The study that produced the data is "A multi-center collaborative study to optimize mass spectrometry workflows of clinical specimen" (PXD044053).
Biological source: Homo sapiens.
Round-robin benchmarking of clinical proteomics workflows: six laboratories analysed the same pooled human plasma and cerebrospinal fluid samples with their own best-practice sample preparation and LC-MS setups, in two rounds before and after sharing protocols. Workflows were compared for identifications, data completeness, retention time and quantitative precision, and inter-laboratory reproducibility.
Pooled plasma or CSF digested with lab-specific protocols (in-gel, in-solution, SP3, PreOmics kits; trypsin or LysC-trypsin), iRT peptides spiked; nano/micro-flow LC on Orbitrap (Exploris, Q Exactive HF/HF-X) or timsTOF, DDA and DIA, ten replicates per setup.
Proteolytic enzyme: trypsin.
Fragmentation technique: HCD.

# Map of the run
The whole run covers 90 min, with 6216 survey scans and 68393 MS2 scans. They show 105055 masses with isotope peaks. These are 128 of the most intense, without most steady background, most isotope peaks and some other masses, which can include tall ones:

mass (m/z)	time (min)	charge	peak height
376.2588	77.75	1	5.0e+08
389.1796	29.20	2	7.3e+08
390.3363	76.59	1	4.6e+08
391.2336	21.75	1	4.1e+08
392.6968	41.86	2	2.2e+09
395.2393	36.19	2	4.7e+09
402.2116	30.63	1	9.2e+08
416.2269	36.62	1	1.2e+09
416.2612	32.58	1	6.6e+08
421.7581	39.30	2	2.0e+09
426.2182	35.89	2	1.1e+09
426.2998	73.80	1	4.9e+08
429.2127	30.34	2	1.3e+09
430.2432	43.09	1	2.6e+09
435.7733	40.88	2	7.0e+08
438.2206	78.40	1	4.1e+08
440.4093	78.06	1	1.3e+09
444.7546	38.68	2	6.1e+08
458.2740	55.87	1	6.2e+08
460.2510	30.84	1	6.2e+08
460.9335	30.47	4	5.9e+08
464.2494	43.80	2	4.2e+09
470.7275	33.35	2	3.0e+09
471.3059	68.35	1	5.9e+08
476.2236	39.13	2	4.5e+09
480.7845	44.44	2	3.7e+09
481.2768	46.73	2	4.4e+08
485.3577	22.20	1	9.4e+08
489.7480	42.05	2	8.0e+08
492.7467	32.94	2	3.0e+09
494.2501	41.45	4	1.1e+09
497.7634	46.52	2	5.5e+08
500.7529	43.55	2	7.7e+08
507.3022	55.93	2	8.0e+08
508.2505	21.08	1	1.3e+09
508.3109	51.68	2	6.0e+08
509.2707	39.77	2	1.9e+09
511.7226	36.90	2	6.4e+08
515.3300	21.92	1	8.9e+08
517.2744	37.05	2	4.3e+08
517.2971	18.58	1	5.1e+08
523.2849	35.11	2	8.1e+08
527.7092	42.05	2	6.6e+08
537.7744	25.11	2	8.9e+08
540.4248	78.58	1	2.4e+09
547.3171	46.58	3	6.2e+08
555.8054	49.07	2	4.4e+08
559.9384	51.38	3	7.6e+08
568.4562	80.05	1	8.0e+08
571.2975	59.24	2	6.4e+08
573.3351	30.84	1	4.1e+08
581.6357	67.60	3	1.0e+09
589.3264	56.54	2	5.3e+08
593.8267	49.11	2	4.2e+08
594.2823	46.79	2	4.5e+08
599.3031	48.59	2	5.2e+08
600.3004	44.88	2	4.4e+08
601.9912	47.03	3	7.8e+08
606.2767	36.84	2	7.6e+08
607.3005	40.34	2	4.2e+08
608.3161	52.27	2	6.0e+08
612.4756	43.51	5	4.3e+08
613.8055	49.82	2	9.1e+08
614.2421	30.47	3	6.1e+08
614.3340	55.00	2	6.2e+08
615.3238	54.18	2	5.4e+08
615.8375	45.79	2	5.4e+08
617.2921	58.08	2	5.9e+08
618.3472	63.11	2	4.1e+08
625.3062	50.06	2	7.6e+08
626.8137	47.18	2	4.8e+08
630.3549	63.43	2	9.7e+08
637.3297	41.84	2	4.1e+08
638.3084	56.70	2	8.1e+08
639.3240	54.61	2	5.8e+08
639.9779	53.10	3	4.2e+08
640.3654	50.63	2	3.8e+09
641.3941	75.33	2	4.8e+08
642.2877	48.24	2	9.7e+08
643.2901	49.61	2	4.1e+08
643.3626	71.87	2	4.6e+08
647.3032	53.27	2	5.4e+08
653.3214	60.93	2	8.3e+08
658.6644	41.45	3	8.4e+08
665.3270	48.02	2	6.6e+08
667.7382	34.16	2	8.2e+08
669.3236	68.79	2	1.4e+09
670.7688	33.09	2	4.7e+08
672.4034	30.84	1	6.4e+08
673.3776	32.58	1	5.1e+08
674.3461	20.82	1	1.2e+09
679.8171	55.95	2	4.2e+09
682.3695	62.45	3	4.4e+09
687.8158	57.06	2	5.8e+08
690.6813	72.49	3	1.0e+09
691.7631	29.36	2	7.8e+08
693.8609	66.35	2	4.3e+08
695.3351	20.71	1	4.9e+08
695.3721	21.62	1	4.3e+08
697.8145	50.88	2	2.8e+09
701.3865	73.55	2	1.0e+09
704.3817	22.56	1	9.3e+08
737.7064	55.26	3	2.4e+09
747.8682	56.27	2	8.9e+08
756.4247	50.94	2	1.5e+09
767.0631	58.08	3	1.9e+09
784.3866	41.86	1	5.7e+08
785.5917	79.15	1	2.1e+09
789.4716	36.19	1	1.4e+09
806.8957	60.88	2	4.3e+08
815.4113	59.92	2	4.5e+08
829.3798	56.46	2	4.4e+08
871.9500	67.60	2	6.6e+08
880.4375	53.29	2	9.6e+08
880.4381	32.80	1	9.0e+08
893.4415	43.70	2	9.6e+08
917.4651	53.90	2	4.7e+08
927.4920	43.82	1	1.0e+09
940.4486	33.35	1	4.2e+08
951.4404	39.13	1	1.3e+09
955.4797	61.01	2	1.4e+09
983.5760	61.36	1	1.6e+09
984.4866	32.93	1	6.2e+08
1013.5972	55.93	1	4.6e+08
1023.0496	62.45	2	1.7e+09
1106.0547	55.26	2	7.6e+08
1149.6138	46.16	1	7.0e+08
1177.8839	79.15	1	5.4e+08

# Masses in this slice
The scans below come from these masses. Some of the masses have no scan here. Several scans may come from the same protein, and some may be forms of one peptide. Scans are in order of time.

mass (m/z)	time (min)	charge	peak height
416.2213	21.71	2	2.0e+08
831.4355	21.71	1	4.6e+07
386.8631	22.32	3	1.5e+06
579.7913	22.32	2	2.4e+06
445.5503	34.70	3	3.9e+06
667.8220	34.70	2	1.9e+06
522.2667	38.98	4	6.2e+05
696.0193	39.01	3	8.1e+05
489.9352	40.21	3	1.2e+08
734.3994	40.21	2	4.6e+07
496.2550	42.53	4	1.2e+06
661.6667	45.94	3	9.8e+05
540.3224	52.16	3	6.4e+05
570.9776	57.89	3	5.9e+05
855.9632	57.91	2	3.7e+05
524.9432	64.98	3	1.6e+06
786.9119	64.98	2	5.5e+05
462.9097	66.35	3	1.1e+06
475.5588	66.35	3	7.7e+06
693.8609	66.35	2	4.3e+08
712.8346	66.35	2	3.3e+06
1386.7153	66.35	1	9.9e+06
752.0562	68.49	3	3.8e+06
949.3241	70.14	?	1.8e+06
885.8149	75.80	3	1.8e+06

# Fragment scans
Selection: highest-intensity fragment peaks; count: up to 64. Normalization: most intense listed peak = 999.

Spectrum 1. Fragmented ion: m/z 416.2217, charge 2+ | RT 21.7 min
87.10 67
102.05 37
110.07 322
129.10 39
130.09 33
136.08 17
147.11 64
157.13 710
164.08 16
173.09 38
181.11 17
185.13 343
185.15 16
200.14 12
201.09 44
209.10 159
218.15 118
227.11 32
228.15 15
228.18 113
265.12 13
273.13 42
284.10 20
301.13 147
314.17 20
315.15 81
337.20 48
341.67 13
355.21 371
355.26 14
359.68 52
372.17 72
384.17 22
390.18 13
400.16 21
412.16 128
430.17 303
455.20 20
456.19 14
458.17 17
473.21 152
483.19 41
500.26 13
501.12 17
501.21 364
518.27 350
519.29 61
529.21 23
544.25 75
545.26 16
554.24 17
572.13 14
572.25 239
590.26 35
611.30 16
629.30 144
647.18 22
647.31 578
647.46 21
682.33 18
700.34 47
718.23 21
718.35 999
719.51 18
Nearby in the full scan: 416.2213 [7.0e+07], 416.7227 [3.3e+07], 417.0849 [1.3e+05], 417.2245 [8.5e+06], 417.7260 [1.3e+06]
Explained peaks:
* 102.05 = E immonium
* 110.07 = H immonium
* 129.10 = y1-H2O
* 130.09 = y1-NH3
* 136.08 = Y immonium
* 147.11 = y1
* 157.13 = a2
* 173.09 = internal AE-CO
* 181.11 = internal HA-CO
* 185.13 = b2
* 200.14 = y2-H2O
* 201.09 = internal AE
* 209.10 = internal HA
* 218.15 = y2
* 273.13 = internal YH-CO
* 301.13 = internal YH
* 314.17 = b3
* 315.15 = y5-H2O 2+
* 337.20 = y3-H2O
* 355.21 = y3
* 359.68 = y6 2+
* 372.17 = internal YHA
* 412.16 = internal EYH-H2O
* 430.17 = internal EYH
* 500.26 = y4-H2O
* 501.21 = internal AEYH
* 518.27 = y4
* 629.30 = y5-H2O
* 647.31 = y5
* 700.34 = y6-H2O
* 718.35 = y6
Peptide candidates:
1) LAEYHAK	0.99
Protein: Apolipoprotein A-I (APOA1, P02647)

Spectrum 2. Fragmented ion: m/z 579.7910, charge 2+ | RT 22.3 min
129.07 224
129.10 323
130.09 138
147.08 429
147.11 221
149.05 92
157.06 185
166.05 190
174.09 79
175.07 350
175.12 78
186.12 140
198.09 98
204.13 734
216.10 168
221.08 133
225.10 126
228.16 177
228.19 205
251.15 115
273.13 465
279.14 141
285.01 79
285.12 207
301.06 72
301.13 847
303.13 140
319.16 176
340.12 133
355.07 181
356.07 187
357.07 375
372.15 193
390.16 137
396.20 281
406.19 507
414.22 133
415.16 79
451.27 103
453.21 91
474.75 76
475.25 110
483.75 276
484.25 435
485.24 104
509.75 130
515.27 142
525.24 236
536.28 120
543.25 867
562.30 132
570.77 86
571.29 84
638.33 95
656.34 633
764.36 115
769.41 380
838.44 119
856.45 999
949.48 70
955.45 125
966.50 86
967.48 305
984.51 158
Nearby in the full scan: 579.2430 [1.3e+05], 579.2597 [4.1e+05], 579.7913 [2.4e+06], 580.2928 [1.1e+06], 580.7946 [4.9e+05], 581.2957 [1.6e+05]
Explained peaks:
* 129.10 = y1-H2O
* 130.09 = y1-NH3
* 147.08 = a2
* 147.11 = y1
* 157.06 = b2-H2O
* 175.07 = b2
* 186.12 = y2-H2O
* 198.09 = internal SQ-H2O
* 204.13 = y2
* 216.10 = internal SQ
* 225.10 = internal HS
* 251.15 = internal LH
* 285.12 = b3-H2O
* 303.13 = b3
* 319.16 = y3
* 340.12 = internal HSD
* 372.15 = b4-H2O
* 390.16 = b4
* 406.19 = y4
* 451.27 = internal SLLH
* 453.21 = internal LHSD
* 483.75 = y9-H2O 2+
* 484.25 = y9-NH3 2+
* 485.24 = b5-H2O
* 525.24 = y5-H2O
* 536.28 = y10 2+
* 543.25 = y5
* 638.33 = y6-H2O
* 656.34 = y6
* 769.41 = y7
* 838.44 = y8-H2O
* 856.45 = y8
* 955.45 = b9
* 966.50 = y9-H2O
* 967.48 = y9-NH3
* 984.51 = y9
Peptide candidates:
1) SSQSLLHSDGK	0.99
Protein: Immunoglobulin kappa variable 2D-29 (IGKV2D-29, A0A075B6S2) (or a close relative)

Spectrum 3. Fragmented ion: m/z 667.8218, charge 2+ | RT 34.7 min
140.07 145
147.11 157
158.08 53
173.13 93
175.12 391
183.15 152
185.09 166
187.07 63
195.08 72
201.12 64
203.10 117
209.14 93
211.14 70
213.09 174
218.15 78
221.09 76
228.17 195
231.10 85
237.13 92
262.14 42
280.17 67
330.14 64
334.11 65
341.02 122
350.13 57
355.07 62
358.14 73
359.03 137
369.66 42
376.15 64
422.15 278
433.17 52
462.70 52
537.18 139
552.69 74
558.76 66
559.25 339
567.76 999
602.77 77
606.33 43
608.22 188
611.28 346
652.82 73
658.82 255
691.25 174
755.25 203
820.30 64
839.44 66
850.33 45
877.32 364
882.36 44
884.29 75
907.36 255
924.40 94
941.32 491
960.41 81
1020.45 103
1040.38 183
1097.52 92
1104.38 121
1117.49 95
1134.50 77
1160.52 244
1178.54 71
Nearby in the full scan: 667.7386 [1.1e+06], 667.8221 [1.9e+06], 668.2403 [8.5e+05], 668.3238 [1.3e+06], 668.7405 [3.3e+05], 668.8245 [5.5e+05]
Explained peaks:
* 173.13 = a2
* 175.12 = y1
* 183.15 = internal PL-CO
* 185.09 = internal SP
* 187.07 = internal GE
* 201.12 = b2
* 211.14 = internal PL
* 280.17 = b3-H2O
* 369.66 = y5 2+
* 462.70 = y7 2+
* 558.76 = y9-H2O 2+
* 559.25 = y9-NH3 2+
* 567.76 = y9 2+
* 602.77 = y10-NH3 2+
* 611.28 = y10 2+
* 658.82 = precursor-H2O 2+
* 850.33 = y6-NH3
* 907.36 = y7-NH3
* 1020.45 = y8-NH3
* 1117.49 = y9-NH3
* 1160.52 = b10
Peptide candidates:
1) LSPLGEEM[Dioxidation]RDR	0.85
2) something unlisted	0.15
Protein: Apolipoprotein A-I (APOA1, P02647)

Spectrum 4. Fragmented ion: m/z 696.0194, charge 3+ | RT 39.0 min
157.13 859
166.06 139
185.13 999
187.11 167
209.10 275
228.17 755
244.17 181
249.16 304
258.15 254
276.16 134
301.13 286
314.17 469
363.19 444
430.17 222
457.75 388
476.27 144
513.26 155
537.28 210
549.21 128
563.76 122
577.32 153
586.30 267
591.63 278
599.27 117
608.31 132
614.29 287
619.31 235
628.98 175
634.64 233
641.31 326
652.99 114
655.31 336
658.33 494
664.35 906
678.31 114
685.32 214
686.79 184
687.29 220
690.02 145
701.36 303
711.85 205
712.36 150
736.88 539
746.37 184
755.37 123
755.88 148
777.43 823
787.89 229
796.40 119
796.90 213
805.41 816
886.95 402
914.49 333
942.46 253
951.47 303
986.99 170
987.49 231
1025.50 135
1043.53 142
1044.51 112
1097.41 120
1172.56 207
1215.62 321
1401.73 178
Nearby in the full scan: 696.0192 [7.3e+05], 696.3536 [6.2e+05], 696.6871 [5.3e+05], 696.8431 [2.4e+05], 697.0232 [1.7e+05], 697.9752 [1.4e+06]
Compared with scan 1, this peptide measures about 1254.61 Da heavier. Shared peaks include that scan's b2 and b3. Shifted by that mass, divided by the ion's charge: scan 1's y1 to 1401.73 (y12 here), y6 2+ to 986.99 (y17 2+ here).
Explained peaks:
* 157.13 = a2
* 185.13 = b2
* 209.10 = internal HA
* 258.15 = y2-H2O
* 276.16 = y2
* 301.13 = internal YH
* 314.17 = b3
* 363.19 = y3
* 430.17 = internal EYH
* 457.75 = y8 2+
* 476.27 = y4
* 513.26 = b9-H2O 2+
* 577.32 = y5
* 586.30 = a5
* 591.63 = y15 3+
* 608.31 = y11 2+
* 614.29 = b5
* 634.64 = y16 3+
* 655.31 = b11 2+
* 658.33 = y17 3+
* 664.35 = y6
* 685.32 = b6
* 690.02 = precursor-H2O 3+
* 701.36 = y12 2+
* 711.85 = b12 2+
* 736.88 = y13 2+
* 746.37 = b13-H2O 2+
* 755.37 = b13 2+
* 777.43 = y7
* 796.40 = y14-H2O 2+
* 796.90 = b14-H2O 2+
* 805.41 = y14 2+
* 886.95 = y15 2+
* 914.49 = y8
* 942.46 = b8
* 951.47 = y16 2+
* 986.99 = y17 2+
* 987.49 = y17 2+ 13C
* 1025.50 = b9-H2O
* 1043.53 = b9
* 1172.56 = b10
* 1215.62 = y11
* 1401.73 = y12
Peptide candidates:
1) LAEYHAK[Carboxymethyl]ATEHLSTLSEK	0.75
2) something unlisted	0.25
Protein: Apolipoprotein A-I (APOA1, P02647), if the peptide is right

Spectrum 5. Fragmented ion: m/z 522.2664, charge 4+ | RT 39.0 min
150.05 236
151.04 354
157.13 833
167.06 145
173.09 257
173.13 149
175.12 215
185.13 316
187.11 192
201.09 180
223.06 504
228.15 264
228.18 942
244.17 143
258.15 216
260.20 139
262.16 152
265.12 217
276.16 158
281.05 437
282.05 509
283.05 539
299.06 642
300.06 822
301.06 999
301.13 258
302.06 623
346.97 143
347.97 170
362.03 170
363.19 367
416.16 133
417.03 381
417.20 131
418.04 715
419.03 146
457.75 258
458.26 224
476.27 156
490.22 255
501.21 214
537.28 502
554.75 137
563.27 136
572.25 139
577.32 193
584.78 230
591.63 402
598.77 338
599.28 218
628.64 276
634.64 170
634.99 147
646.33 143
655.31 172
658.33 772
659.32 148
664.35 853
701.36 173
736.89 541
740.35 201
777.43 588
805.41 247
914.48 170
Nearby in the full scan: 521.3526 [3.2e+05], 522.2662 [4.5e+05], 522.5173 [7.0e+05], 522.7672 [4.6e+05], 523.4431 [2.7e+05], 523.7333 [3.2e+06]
Explained peaks:
* 157.13 = a2
* 173.09 = y3-H2O 2+
* 185.13 = b2
* 258.15 = y2-H2O
* 276.16 = y2
* 363.19 = y3
* 457.75 = y8 2+
* 458.26 = y4-H2O
* 476.27 = y4
* 501.21 = internal AEYH
* 537.28 = y14 3+
* 577.32 = y5
* 591.63 = y15 3+
* 634.64 = y16 3+
* 646.33 = y6-H2O
* 655.31 = b11 2+
* 658.33 = y17 3+
* 664.35 = y6
* 701.36 = y12 2+
* 736.89 = y13 2+
* 777.43 = y7
* 805.41 = y14 2+
* 914.48 = y8
Peptide candidates:
1) LAEYHAK[Carboxymethyl]ATEHLSTLSEK	0.70
2) something unlisted	0.30
Protein: Apolipoprotein A-I (APOA1, P02647), if the peptide is right

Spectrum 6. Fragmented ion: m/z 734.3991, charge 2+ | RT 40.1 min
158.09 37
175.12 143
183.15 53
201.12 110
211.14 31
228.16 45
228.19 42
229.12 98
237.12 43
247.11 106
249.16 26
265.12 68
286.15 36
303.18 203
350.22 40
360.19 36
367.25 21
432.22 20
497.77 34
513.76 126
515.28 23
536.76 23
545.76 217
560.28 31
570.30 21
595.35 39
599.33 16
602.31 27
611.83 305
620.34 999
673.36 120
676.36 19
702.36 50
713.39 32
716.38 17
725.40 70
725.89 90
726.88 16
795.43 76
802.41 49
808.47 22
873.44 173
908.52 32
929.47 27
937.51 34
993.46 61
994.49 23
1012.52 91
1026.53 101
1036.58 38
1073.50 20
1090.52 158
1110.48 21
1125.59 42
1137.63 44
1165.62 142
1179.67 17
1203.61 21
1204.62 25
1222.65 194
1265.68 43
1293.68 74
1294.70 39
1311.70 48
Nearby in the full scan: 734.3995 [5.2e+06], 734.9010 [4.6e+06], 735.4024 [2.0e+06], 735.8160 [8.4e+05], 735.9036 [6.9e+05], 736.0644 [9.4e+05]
Explained peaks:
* 158.09 = y1-NH3
* 175.12 = y1
* 183.15 = internal PL-CO
* 201.12 = a2
* 211.14 = internal PL
* 229.12 = b2
* 286.15 = y3-NH3
* 303.18 = y3
* 367.25 = internal PLR
* 432.22 = y4
* 515.28 = y9 2+
* 560.28 = y5
* 595.35 = b5
* 611.83 = b11 2+
* 620.34 = y11 2+
* 673.36 = y6
* 676.36 = y12-NH3 2+
* 725.40 = precursor-H2O 2+
* 725.89 = precursor-NH3 2+
* 795.43 = b7
* 802.41 = y7
* 873.44 = y8
* 908.52 = b8
* 1012.52 = y9-NH3
* 1036.58 = b9
* 1125.59 = y10-NH3
* 1137.63 = a10
* 1165.62 = b10
* 1204.62 = b11-H2O
* 1222.65 = b11
* 1265.68 = a12
* 1293.68 = b12
Peptide candidates:
1) VEPLRAELQEGAR	0.99
Protein: Apolipoprotein A-I (APOA1, P02647)

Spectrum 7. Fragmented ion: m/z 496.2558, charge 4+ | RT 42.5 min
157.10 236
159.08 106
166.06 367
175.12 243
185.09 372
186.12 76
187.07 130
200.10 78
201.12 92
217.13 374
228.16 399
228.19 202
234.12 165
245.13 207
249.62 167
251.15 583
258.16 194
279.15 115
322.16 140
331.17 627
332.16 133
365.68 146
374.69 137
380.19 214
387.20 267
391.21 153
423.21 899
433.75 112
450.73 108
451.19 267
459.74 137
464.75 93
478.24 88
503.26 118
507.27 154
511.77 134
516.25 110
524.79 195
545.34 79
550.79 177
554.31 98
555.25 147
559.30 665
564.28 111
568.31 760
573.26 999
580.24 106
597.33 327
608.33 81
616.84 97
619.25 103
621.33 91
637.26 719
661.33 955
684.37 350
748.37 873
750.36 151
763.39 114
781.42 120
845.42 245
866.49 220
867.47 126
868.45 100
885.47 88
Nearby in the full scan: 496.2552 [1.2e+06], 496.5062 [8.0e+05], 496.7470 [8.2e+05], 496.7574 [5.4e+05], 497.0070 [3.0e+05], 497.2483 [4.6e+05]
Explained peaks:
* 175.12 = y1
* 251.15 = b2
* 258.16 = y2-CH4SO
* 322.16 = y2
* 380.19 = b3
* 387.20 = y3-CH4SO
* 451.19 = y3
* 459.74 = b7-NH3 2+
* 524.79 = b8 2+
* 559.30 = b9-H2O 2+
* 568.31 = b9 2+
* 573.26 = y5-CH4SO
* 580.24 = y4
* 608.33 = b10-NH3 2+
* 616.84 = b10 2+
* 619.25 = y5-H2O
* 621.33 = b5
* 637.26 = y5
Peptide candidates:
1) LHELQEK[Carbamidomethyl]LSPLGEEM[Oxidation]R	0.70
2) LHELQE[Carbamidomethyl]KLSPLGEEM[Oxidation]R	0.05
3) something unlisted	0.25
The doubt is over which residue is modified.
Protein: Apolipoprotein A-I (APOA1, P02647), if the peptide is right

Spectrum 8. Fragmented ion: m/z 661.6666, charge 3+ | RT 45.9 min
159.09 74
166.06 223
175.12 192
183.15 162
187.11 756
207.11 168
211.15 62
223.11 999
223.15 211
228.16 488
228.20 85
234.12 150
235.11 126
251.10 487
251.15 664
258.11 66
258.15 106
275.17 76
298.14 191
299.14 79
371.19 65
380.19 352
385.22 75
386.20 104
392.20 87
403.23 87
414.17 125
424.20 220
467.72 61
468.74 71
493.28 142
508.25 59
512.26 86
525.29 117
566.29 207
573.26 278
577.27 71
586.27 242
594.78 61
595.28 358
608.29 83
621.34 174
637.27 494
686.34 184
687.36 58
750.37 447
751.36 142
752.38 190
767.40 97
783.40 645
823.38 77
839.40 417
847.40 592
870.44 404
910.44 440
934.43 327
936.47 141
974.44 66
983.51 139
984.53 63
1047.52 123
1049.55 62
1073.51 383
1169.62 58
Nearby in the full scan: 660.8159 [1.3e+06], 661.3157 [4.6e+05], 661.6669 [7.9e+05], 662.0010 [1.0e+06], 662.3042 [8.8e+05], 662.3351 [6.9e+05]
Explained peaks:
* 175.12 = y1
* 223.15 = a2
* 251.15 = b2
* 371.19 = internal ELQ
* 380.19 = b3
* 392.20 = y7-CH4SO 2+
* 424.20 = y7 2+
* 467.72 = y8 2+
* 468.74 = b7 2+
* 493.28 = b4
* 508.25 = internal HELQ
* 525.29 = b8 2+
* 573.26 = y5-CH4SO
* 621.34 = b5
* 637.27 = y5
* 686.34 = y6-CH4SO
* 750.37 = b6
* 783.40 = y7-CH4SO
* 847.40 = y7
* 934.43 = y8
* 936.47 = b7
* 983.51 = y9-CH4SO
* 1047.52 = y9
* 1049.55 = b8
* 1169.62 = y10-CH4SO
Peptide candidates:
1) LHELQEK[Carboxymethyl]LSPLGEEM[Oxidation]R	0.75
2) something unlisted	0.25
Protein: Apolipoprotein A-I (APOA1, P02647), if the peptide is right

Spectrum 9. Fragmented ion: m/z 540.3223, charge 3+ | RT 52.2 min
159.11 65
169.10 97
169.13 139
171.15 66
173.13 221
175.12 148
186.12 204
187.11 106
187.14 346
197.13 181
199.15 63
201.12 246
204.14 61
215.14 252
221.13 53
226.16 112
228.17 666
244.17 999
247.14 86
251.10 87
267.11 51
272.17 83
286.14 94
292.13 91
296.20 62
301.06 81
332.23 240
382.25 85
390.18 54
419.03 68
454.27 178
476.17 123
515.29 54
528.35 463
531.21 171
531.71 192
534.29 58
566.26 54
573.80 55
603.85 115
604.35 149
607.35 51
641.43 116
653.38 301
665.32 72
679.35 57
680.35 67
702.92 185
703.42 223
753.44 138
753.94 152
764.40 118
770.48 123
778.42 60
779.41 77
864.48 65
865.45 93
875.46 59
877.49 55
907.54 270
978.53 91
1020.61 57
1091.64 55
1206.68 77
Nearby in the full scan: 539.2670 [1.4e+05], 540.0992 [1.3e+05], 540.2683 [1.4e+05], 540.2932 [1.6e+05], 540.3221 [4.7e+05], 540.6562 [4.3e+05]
Explained peaks:
* 186.12 = y1-H2O
* 187.11 = y1-NH3
* 187.14 = a2
* 197.13 = b2-H2O
* 204.14 = y1
* 215.14 = b2
* 286.14 = internal VDA
* 296.20 = b3-H2O
* 332.23 = y2
* 454.27 = y7 2+
* 528.35 = y4
* 603.85 = y10 2+
* 604.35 = y10 2+ 13C
* 641.43 = y5
* 653.38 = y11 2+
* 702.92 = y12 2+
* 703.42 = y12 2+ 13C
* 753.44 = y13 2+
* 753.94 = y13 2+ 13C
* 770.48 = y6
* 907.54 = y7
* 978.53 = b9
* 1091.64 = y9
* 1206.68 = y10
Peptide candidates:
1) ITVVDALHEIPVKK[Carbamidomethyl]	0.65
2) ITVVDALHEIPVK[Carbamidomethyl]K	0.10
3) something unlisted	0.25
The doubt is over which residue is modified.
Protein: Insulin-like growth factor-binding protein 7 (IGFBP7, Q16270), if the peptide is right

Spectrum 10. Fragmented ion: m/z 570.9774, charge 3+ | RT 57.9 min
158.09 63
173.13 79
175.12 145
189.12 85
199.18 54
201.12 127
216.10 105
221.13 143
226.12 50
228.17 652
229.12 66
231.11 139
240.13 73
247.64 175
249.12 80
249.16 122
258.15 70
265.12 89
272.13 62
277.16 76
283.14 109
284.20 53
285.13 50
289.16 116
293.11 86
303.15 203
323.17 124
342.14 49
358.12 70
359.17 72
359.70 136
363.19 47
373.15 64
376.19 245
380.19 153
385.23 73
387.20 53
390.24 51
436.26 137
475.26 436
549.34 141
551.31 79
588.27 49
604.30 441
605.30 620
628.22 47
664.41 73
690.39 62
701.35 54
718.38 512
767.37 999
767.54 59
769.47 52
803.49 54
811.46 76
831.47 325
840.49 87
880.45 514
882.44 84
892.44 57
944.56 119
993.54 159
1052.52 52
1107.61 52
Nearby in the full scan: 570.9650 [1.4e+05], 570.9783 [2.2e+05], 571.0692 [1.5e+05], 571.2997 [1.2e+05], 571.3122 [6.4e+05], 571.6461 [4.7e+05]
Explained peaks:
* 158.09 = y1-NH3
* 175.12 = y1
* 201.12 = internal EV-CO
* 226.12 = internal QP
* 229.12 = internal EV
* 249.16 = internal IY-CO
* 265.12 = internal YE-CO
* 272.13 = y2-NH3
* 277.16 = internal IY
* 283.14 = b3
* 289.16 = y2
* 293.11 = internal YE
* 323.17 = internal QPP
* 359.17 = y3-NH3
* 376.19 = y3
* 380.19 = b4
* 390.24 = internal LIY
* 436.26 = internal PPQL
* 475.26 = y4
* 549.34 = internal PPQLL
* 588.27 = b6-NH3
* 604.30 = y5
* 605.30 = b6
* 690.39 = a7
* 718.38 = b7
* 767.37 = y6
* 831.47 = b8
* 880.45 = y7
* 944.56 = b9
* 993.54 = y8
Peptide candidates:
1) PGQPPQLLIYEVSNR	0.99
Protein: Immunoglobulin kappa variable 2D-29 (IGKV2D-29, A0A075B6S2)

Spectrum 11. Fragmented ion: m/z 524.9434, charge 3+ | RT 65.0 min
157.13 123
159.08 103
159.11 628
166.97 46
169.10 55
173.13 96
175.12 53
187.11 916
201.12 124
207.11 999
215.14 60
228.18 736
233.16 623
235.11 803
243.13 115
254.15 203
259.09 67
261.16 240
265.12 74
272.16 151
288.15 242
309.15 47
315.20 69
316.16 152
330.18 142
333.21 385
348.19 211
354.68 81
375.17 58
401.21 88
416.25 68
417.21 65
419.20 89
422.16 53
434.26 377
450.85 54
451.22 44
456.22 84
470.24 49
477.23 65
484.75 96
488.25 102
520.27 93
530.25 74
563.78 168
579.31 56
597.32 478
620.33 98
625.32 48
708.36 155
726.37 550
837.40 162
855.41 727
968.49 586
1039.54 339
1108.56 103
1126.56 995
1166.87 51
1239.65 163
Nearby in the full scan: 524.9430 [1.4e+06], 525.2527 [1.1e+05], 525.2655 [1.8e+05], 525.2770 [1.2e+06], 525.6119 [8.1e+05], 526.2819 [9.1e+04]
Explained peaks:
* 159.08 = internal SA
* 159.11 = a2
* 169.10 = b2-H2O
* 173.13 = internal LS-CO
* 187.11 = b2
* 201.12 = internal LS
* 207.11 = internal SF-CO
* 215.14 = internal LE-CO
* 233.16 = internal FL-CO
* 235.11 = internal SF
* 243.13 = internal LE
* 254.15 = internal LSA-H2O
* 259.09 = internal EE
* 261.16 = internal FL
* 265.12 = internal YT
* 272.16 = internal LSA
* 288.15 = internal TK[Carboxymethyl]
* 315.20 = y2-H2O
* 316.16 = b3-H2O
* 330.18 = internal SFL-H2O
* 333.21 = y2
* 348.19 = internal SFL
* 354.68 = y5-H2O 2+
* 416.25 = y3-H2O
* 419.20 = y6-H2O 2+
* 434.26 = y3
* 451.22 = internal YTK[Carboxymethyl]
* 484.75 = y7 2+
* 520.27 = y8 2+
* 563.78 = y9 2+
* 579.31 = y4-H2O
* 597.32 = y4
* 620.33 = y10 2+
* 708.36 = y5-H2O
* 726.37 = y5
* 837.40 = y6-H2O
* 855.41 = y6
* 968.49 = y7
* 1039.54 = y8
* 1108.56 = y9-H2O
* 1126.56 = y9
* 1239.65 = y10
Peptide candidates:
1) VSFLSALEEYTK[Carboxymethyl]K	0.65
2) VSFLSALEEYTKK[Carboxymethyl]	0.10
3) something unlisted	0.25
The doubt is over which residue is modified.
Protein: Apolipoprotein A-I (APOA1, P02647), if the peptide is right

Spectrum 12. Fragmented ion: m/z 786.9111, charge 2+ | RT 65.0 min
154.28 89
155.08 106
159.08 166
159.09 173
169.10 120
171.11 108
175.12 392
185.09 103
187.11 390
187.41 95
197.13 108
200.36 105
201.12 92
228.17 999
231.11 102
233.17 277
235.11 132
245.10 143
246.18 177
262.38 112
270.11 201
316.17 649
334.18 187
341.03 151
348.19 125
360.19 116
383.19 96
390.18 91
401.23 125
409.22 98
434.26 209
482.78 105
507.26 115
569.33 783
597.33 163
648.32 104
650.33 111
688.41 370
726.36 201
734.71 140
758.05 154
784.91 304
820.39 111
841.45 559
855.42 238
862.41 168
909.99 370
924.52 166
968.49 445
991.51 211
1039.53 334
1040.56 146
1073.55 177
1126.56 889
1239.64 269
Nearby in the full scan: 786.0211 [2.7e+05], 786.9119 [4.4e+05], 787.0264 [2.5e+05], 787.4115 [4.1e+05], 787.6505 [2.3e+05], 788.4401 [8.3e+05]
Explained peaks:
* 169.10 = b2-H2O
* 187.11 = b2
* 316.17 = b3-H2O
* 334.18 = b3
* 348.19 = internal SFL
* 434.26 = y3
* 597.33 = y4
* 726.36 = y5
* 855.42 = y6
* 968.49 = y7
* 1039.53 = y8
* 1126.56 = y9
* 1239.64 = y10
Peptide candidates:
1) VSFLSALEEYTK[Carboxymethyl]K	0.70
2) something unlisted	0.30
Protein: Apolipoprotein A-I (APOA1, P02647), if the peptide is right

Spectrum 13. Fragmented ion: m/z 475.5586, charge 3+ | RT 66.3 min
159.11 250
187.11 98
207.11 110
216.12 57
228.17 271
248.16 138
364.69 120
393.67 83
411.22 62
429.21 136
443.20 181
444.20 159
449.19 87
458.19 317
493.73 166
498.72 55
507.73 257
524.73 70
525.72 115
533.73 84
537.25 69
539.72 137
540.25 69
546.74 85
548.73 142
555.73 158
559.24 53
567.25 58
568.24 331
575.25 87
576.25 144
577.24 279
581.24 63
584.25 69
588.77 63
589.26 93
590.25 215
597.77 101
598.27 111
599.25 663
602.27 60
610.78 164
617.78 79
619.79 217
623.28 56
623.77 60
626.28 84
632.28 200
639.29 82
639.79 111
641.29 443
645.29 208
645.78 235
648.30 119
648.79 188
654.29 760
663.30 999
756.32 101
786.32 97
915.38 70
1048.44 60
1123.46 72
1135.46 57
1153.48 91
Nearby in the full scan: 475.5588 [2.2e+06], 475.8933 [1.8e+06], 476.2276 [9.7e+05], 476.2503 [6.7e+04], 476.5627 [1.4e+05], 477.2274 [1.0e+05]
Explained peaks: none made
Peptide candidates: not identified

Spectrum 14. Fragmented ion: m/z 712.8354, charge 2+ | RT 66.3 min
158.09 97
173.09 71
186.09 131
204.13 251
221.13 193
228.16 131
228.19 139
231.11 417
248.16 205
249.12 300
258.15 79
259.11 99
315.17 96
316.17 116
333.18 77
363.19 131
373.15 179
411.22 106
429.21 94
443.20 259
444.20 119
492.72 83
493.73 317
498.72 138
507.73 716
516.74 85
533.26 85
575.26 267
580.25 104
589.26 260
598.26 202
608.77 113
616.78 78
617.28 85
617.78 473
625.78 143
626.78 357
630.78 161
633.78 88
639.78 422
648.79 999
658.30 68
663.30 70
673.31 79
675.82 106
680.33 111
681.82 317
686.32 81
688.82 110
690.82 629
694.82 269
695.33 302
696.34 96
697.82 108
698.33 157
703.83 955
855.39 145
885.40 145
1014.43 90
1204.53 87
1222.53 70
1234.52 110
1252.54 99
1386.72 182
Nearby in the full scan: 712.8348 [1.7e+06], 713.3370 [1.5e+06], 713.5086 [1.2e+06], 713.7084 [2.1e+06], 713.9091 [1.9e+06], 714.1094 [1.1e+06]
Explained peaks: none made
Peptide candidates: unidentified

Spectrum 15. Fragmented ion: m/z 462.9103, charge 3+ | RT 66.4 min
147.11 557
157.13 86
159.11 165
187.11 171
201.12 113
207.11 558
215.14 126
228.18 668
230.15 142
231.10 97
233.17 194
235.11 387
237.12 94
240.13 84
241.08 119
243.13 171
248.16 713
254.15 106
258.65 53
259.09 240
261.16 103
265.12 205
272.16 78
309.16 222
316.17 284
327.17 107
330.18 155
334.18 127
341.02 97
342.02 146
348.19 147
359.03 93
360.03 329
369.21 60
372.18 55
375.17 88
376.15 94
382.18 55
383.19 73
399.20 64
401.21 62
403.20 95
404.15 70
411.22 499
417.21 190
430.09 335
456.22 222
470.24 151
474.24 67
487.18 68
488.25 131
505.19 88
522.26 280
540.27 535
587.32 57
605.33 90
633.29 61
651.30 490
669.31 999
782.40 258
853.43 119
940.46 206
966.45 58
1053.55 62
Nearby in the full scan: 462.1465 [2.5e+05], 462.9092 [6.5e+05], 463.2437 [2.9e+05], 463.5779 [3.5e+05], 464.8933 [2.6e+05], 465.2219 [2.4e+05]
Explained peaks:
* 147.11 = y1
* 159.11 = a2
* 187.11 = b2
* 201.12 = internal LS
* 207.11 = internal SF-CO
* 215.14 = internal LE-CO
* 230.15 = y2-H2O
* 231.10 = internal EE-CO
* 233.17 = internal FL-CO
* 235.11 = internal SF
* 237.12 = internal YT-CO
* 241.08 = internal EE-H2O
* 243.13 = internal LE
* 248.16 = y2
* 254.15 = internal LSA-H2O
* 259.09 = internal EE
* 261.16 = internal FL
* 265.12 = internal YT
* 272.16 = internal LSA
* 316.17 = b3-H2O
* 330.18 = internal SFL-H2O
* 334.18 = b3
* 348.19 = internal SFL
* 383.19 = y6-NH3 2+
* 411.22 = y3
* 522.26 = y4-H2O
* 540.27 = y4
* 587.32 = b6-H2O
* 605.33 = b6
* 651.30 = y5-H2O
* 669.31 = y5
* 782.40 = y6
* 853.43 = y7
* 940.46 = y8
* 1053.55 = y9
Peptide candidates:
1) VSFLSALEEYTK	0.99
Protein: Apolipoprotein A-I (APOA1, P02647)

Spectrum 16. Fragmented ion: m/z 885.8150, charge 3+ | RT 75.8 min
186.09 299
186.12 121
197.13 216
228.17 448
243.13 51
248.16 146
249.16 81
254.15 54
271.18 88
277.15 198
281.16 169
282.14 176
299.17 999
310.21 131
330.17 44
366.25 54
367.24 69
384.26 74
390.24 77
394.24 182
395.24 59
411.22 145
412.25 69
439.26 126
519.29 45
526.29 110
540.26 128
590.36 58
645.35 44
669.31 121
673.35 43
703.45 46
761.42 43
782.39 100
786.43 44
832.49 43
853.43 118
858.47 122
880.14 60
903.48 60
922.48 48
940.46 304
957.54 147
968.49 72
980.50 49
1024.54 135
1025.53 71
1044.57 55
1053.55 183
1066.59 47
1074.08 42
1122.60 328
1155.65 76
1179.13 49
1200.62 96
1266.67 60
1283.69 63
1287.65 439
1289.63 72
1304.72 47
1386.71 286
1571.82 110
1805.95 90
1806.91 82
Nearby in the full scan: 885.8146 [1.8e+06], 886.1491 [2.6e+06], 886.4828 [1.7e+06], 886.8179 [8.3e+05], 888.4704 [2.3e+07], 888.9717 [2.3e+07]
Compared with scan 15, the neutral mass is about 1268.71 Da heavier. Shared peaks include that scan's y2, y3, y4, y5, y6, y7, y8 and y9.
Explained peaks:
* 186.09 = b2
* 197.13 = internal PV
* 243.13 = internal LE
* 248.16 = y2
* 271.18 = a3
* 281.16 = b3-H2O
* 282.14 = b3-NH3
* 299.17 = b3
* 310.21 = internal LPV
* 330.17 = internal LES
* 384.26 = a4
* 394.24 = b4-H2O
* 395.24 = b4-NH3
* 411.22 = y3
* 412.25 = b4
* 439.26 = internal PVLE
* 519.29 = internal SFK[Carbamidomethyl]V
* 526.29 = internal PVLES
* 540.26 = y4
* 590.36 = b6-H2O
* 669.31 = y5
* 673.35 = internal PVLESF
* 703.45 = b7-H2O
* 782.39 = y6
* 786.43 = y13 2+
* 832.49 = b8-H2O
* 853.43 = y7
* 880.14 = precursor-NH3 3+
* 903.48 = y15 2+
* 940.46 = y8
* 1024.54 = y17 2+
* 1053.55 = y9
* 1066.59 = b10-H2O
* 1074.08 = y18 2+
* 1122.60 = y19 2+
* 1179.13 = y20 2+
* 1200.62 = y10
* 1287.65 = y11
* 1386.71 = y12
* 1571.82 = y13
* 1805.95 = y15
Peptide candidates:
1) QGLLPVLESFK[Carbamidomethyl]VSFLSALEEYTK	0.90
Protein: Apolipoprotein A-I (APOA1, P02647)

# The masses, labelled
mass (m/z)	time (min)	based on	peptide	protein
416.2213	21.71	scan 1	LAEYHAK	APOA1
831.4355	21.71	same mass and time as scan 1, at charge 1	LAEYHAK	APOA1
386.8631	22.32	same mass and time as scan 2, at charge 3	SSQSLLHSDGK	IGKV2D-29 (or a close relative)
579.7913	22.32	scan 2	SSQSLLHSDGK	IGKV2D-29 (or a close relative)
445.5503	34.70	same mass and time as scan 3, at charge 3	LSPLGEEM[Dioxidation]RDR	APOA1
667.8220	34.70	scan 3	LSPLGEEM[Dioxidation]RDR	APOA1
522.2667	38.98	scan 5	LAEYHAK[Carboxymethyl]ATEHLSTLSEK (uncertain)	APOA1, if the peptide is right
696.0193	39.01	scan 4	LAEYHAK[Carboxymethyl]ATEHLSTLSEK (uncertain)	APOA1, if the peptide is right
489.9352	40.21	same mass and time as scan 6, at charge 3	VEPLRAELQEGAR	APOA1
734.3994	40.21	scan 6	VEPLRAELQEGAR	APOA1
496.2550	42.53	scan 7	LHELQEK[Carbamidomethyl]LSPLGEEM[Oxidation]R (uncertain)	APOA1, if the peptide is right
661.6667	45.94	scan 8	LHELQEK[Carboxymethyl]LSPLGEEM[Oxidation]R (uncertain)	APOA1, if the peptide is right
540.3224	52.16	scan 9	ITVVDALHEIPVKK[Carbamidomethyl] (uncertain)	IGFBP7, if the peptide is right
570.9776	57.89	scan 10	PGQPPQLLIYEVSNR	IGKV2D-29
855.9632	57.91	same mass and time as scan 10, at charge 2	PGQPPQLLIYEVSNR	IGKV2D-29
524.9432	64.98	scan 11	VSFLSALEEYTK[Carboxymethyl]K (uncertain)	APOA1, if the peptide is right
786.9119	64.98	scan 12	VSFLSALEEYTK[Carboxymethyl]K (uncertain)	APOA1, if the peptide is right
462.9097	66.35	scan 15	VSFLSALEEYTK	APOA1
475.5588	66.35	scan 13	not assigned	-
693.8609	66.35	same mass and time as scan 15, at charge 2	VSFLSALEEYTK	APOA1
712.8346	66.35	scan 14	not assigned	-
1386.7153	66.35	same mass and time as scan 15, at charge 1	VSFLSALEEYTK	APOA1
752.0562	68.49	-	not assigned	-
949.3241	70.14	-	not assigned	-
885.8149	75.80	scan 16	QGLLPVLESFK[Carbamidomethyl]VSFLSALEEYTK	APOA1

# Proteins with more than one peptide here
- Scans 1, 3, 6, 15 and 16: 5 peptides of Apolipoprotein A-I (APOA1, P02647). These scans cover residues 143-155, 165-175, 213-219 and 240-262 of its 267 residues. Scans 4, 5, 7, 8, 11 and 12 may belong here too.
- Scans 2 and 10: 2 peptides of Immunoglobulin kappa variable 2D-29 (IGKV2D-29, A0A075B6S2). These scans cover residues 45-55 and 65-79 of its 120 residues. 1 of the peptides could also come from a close relative.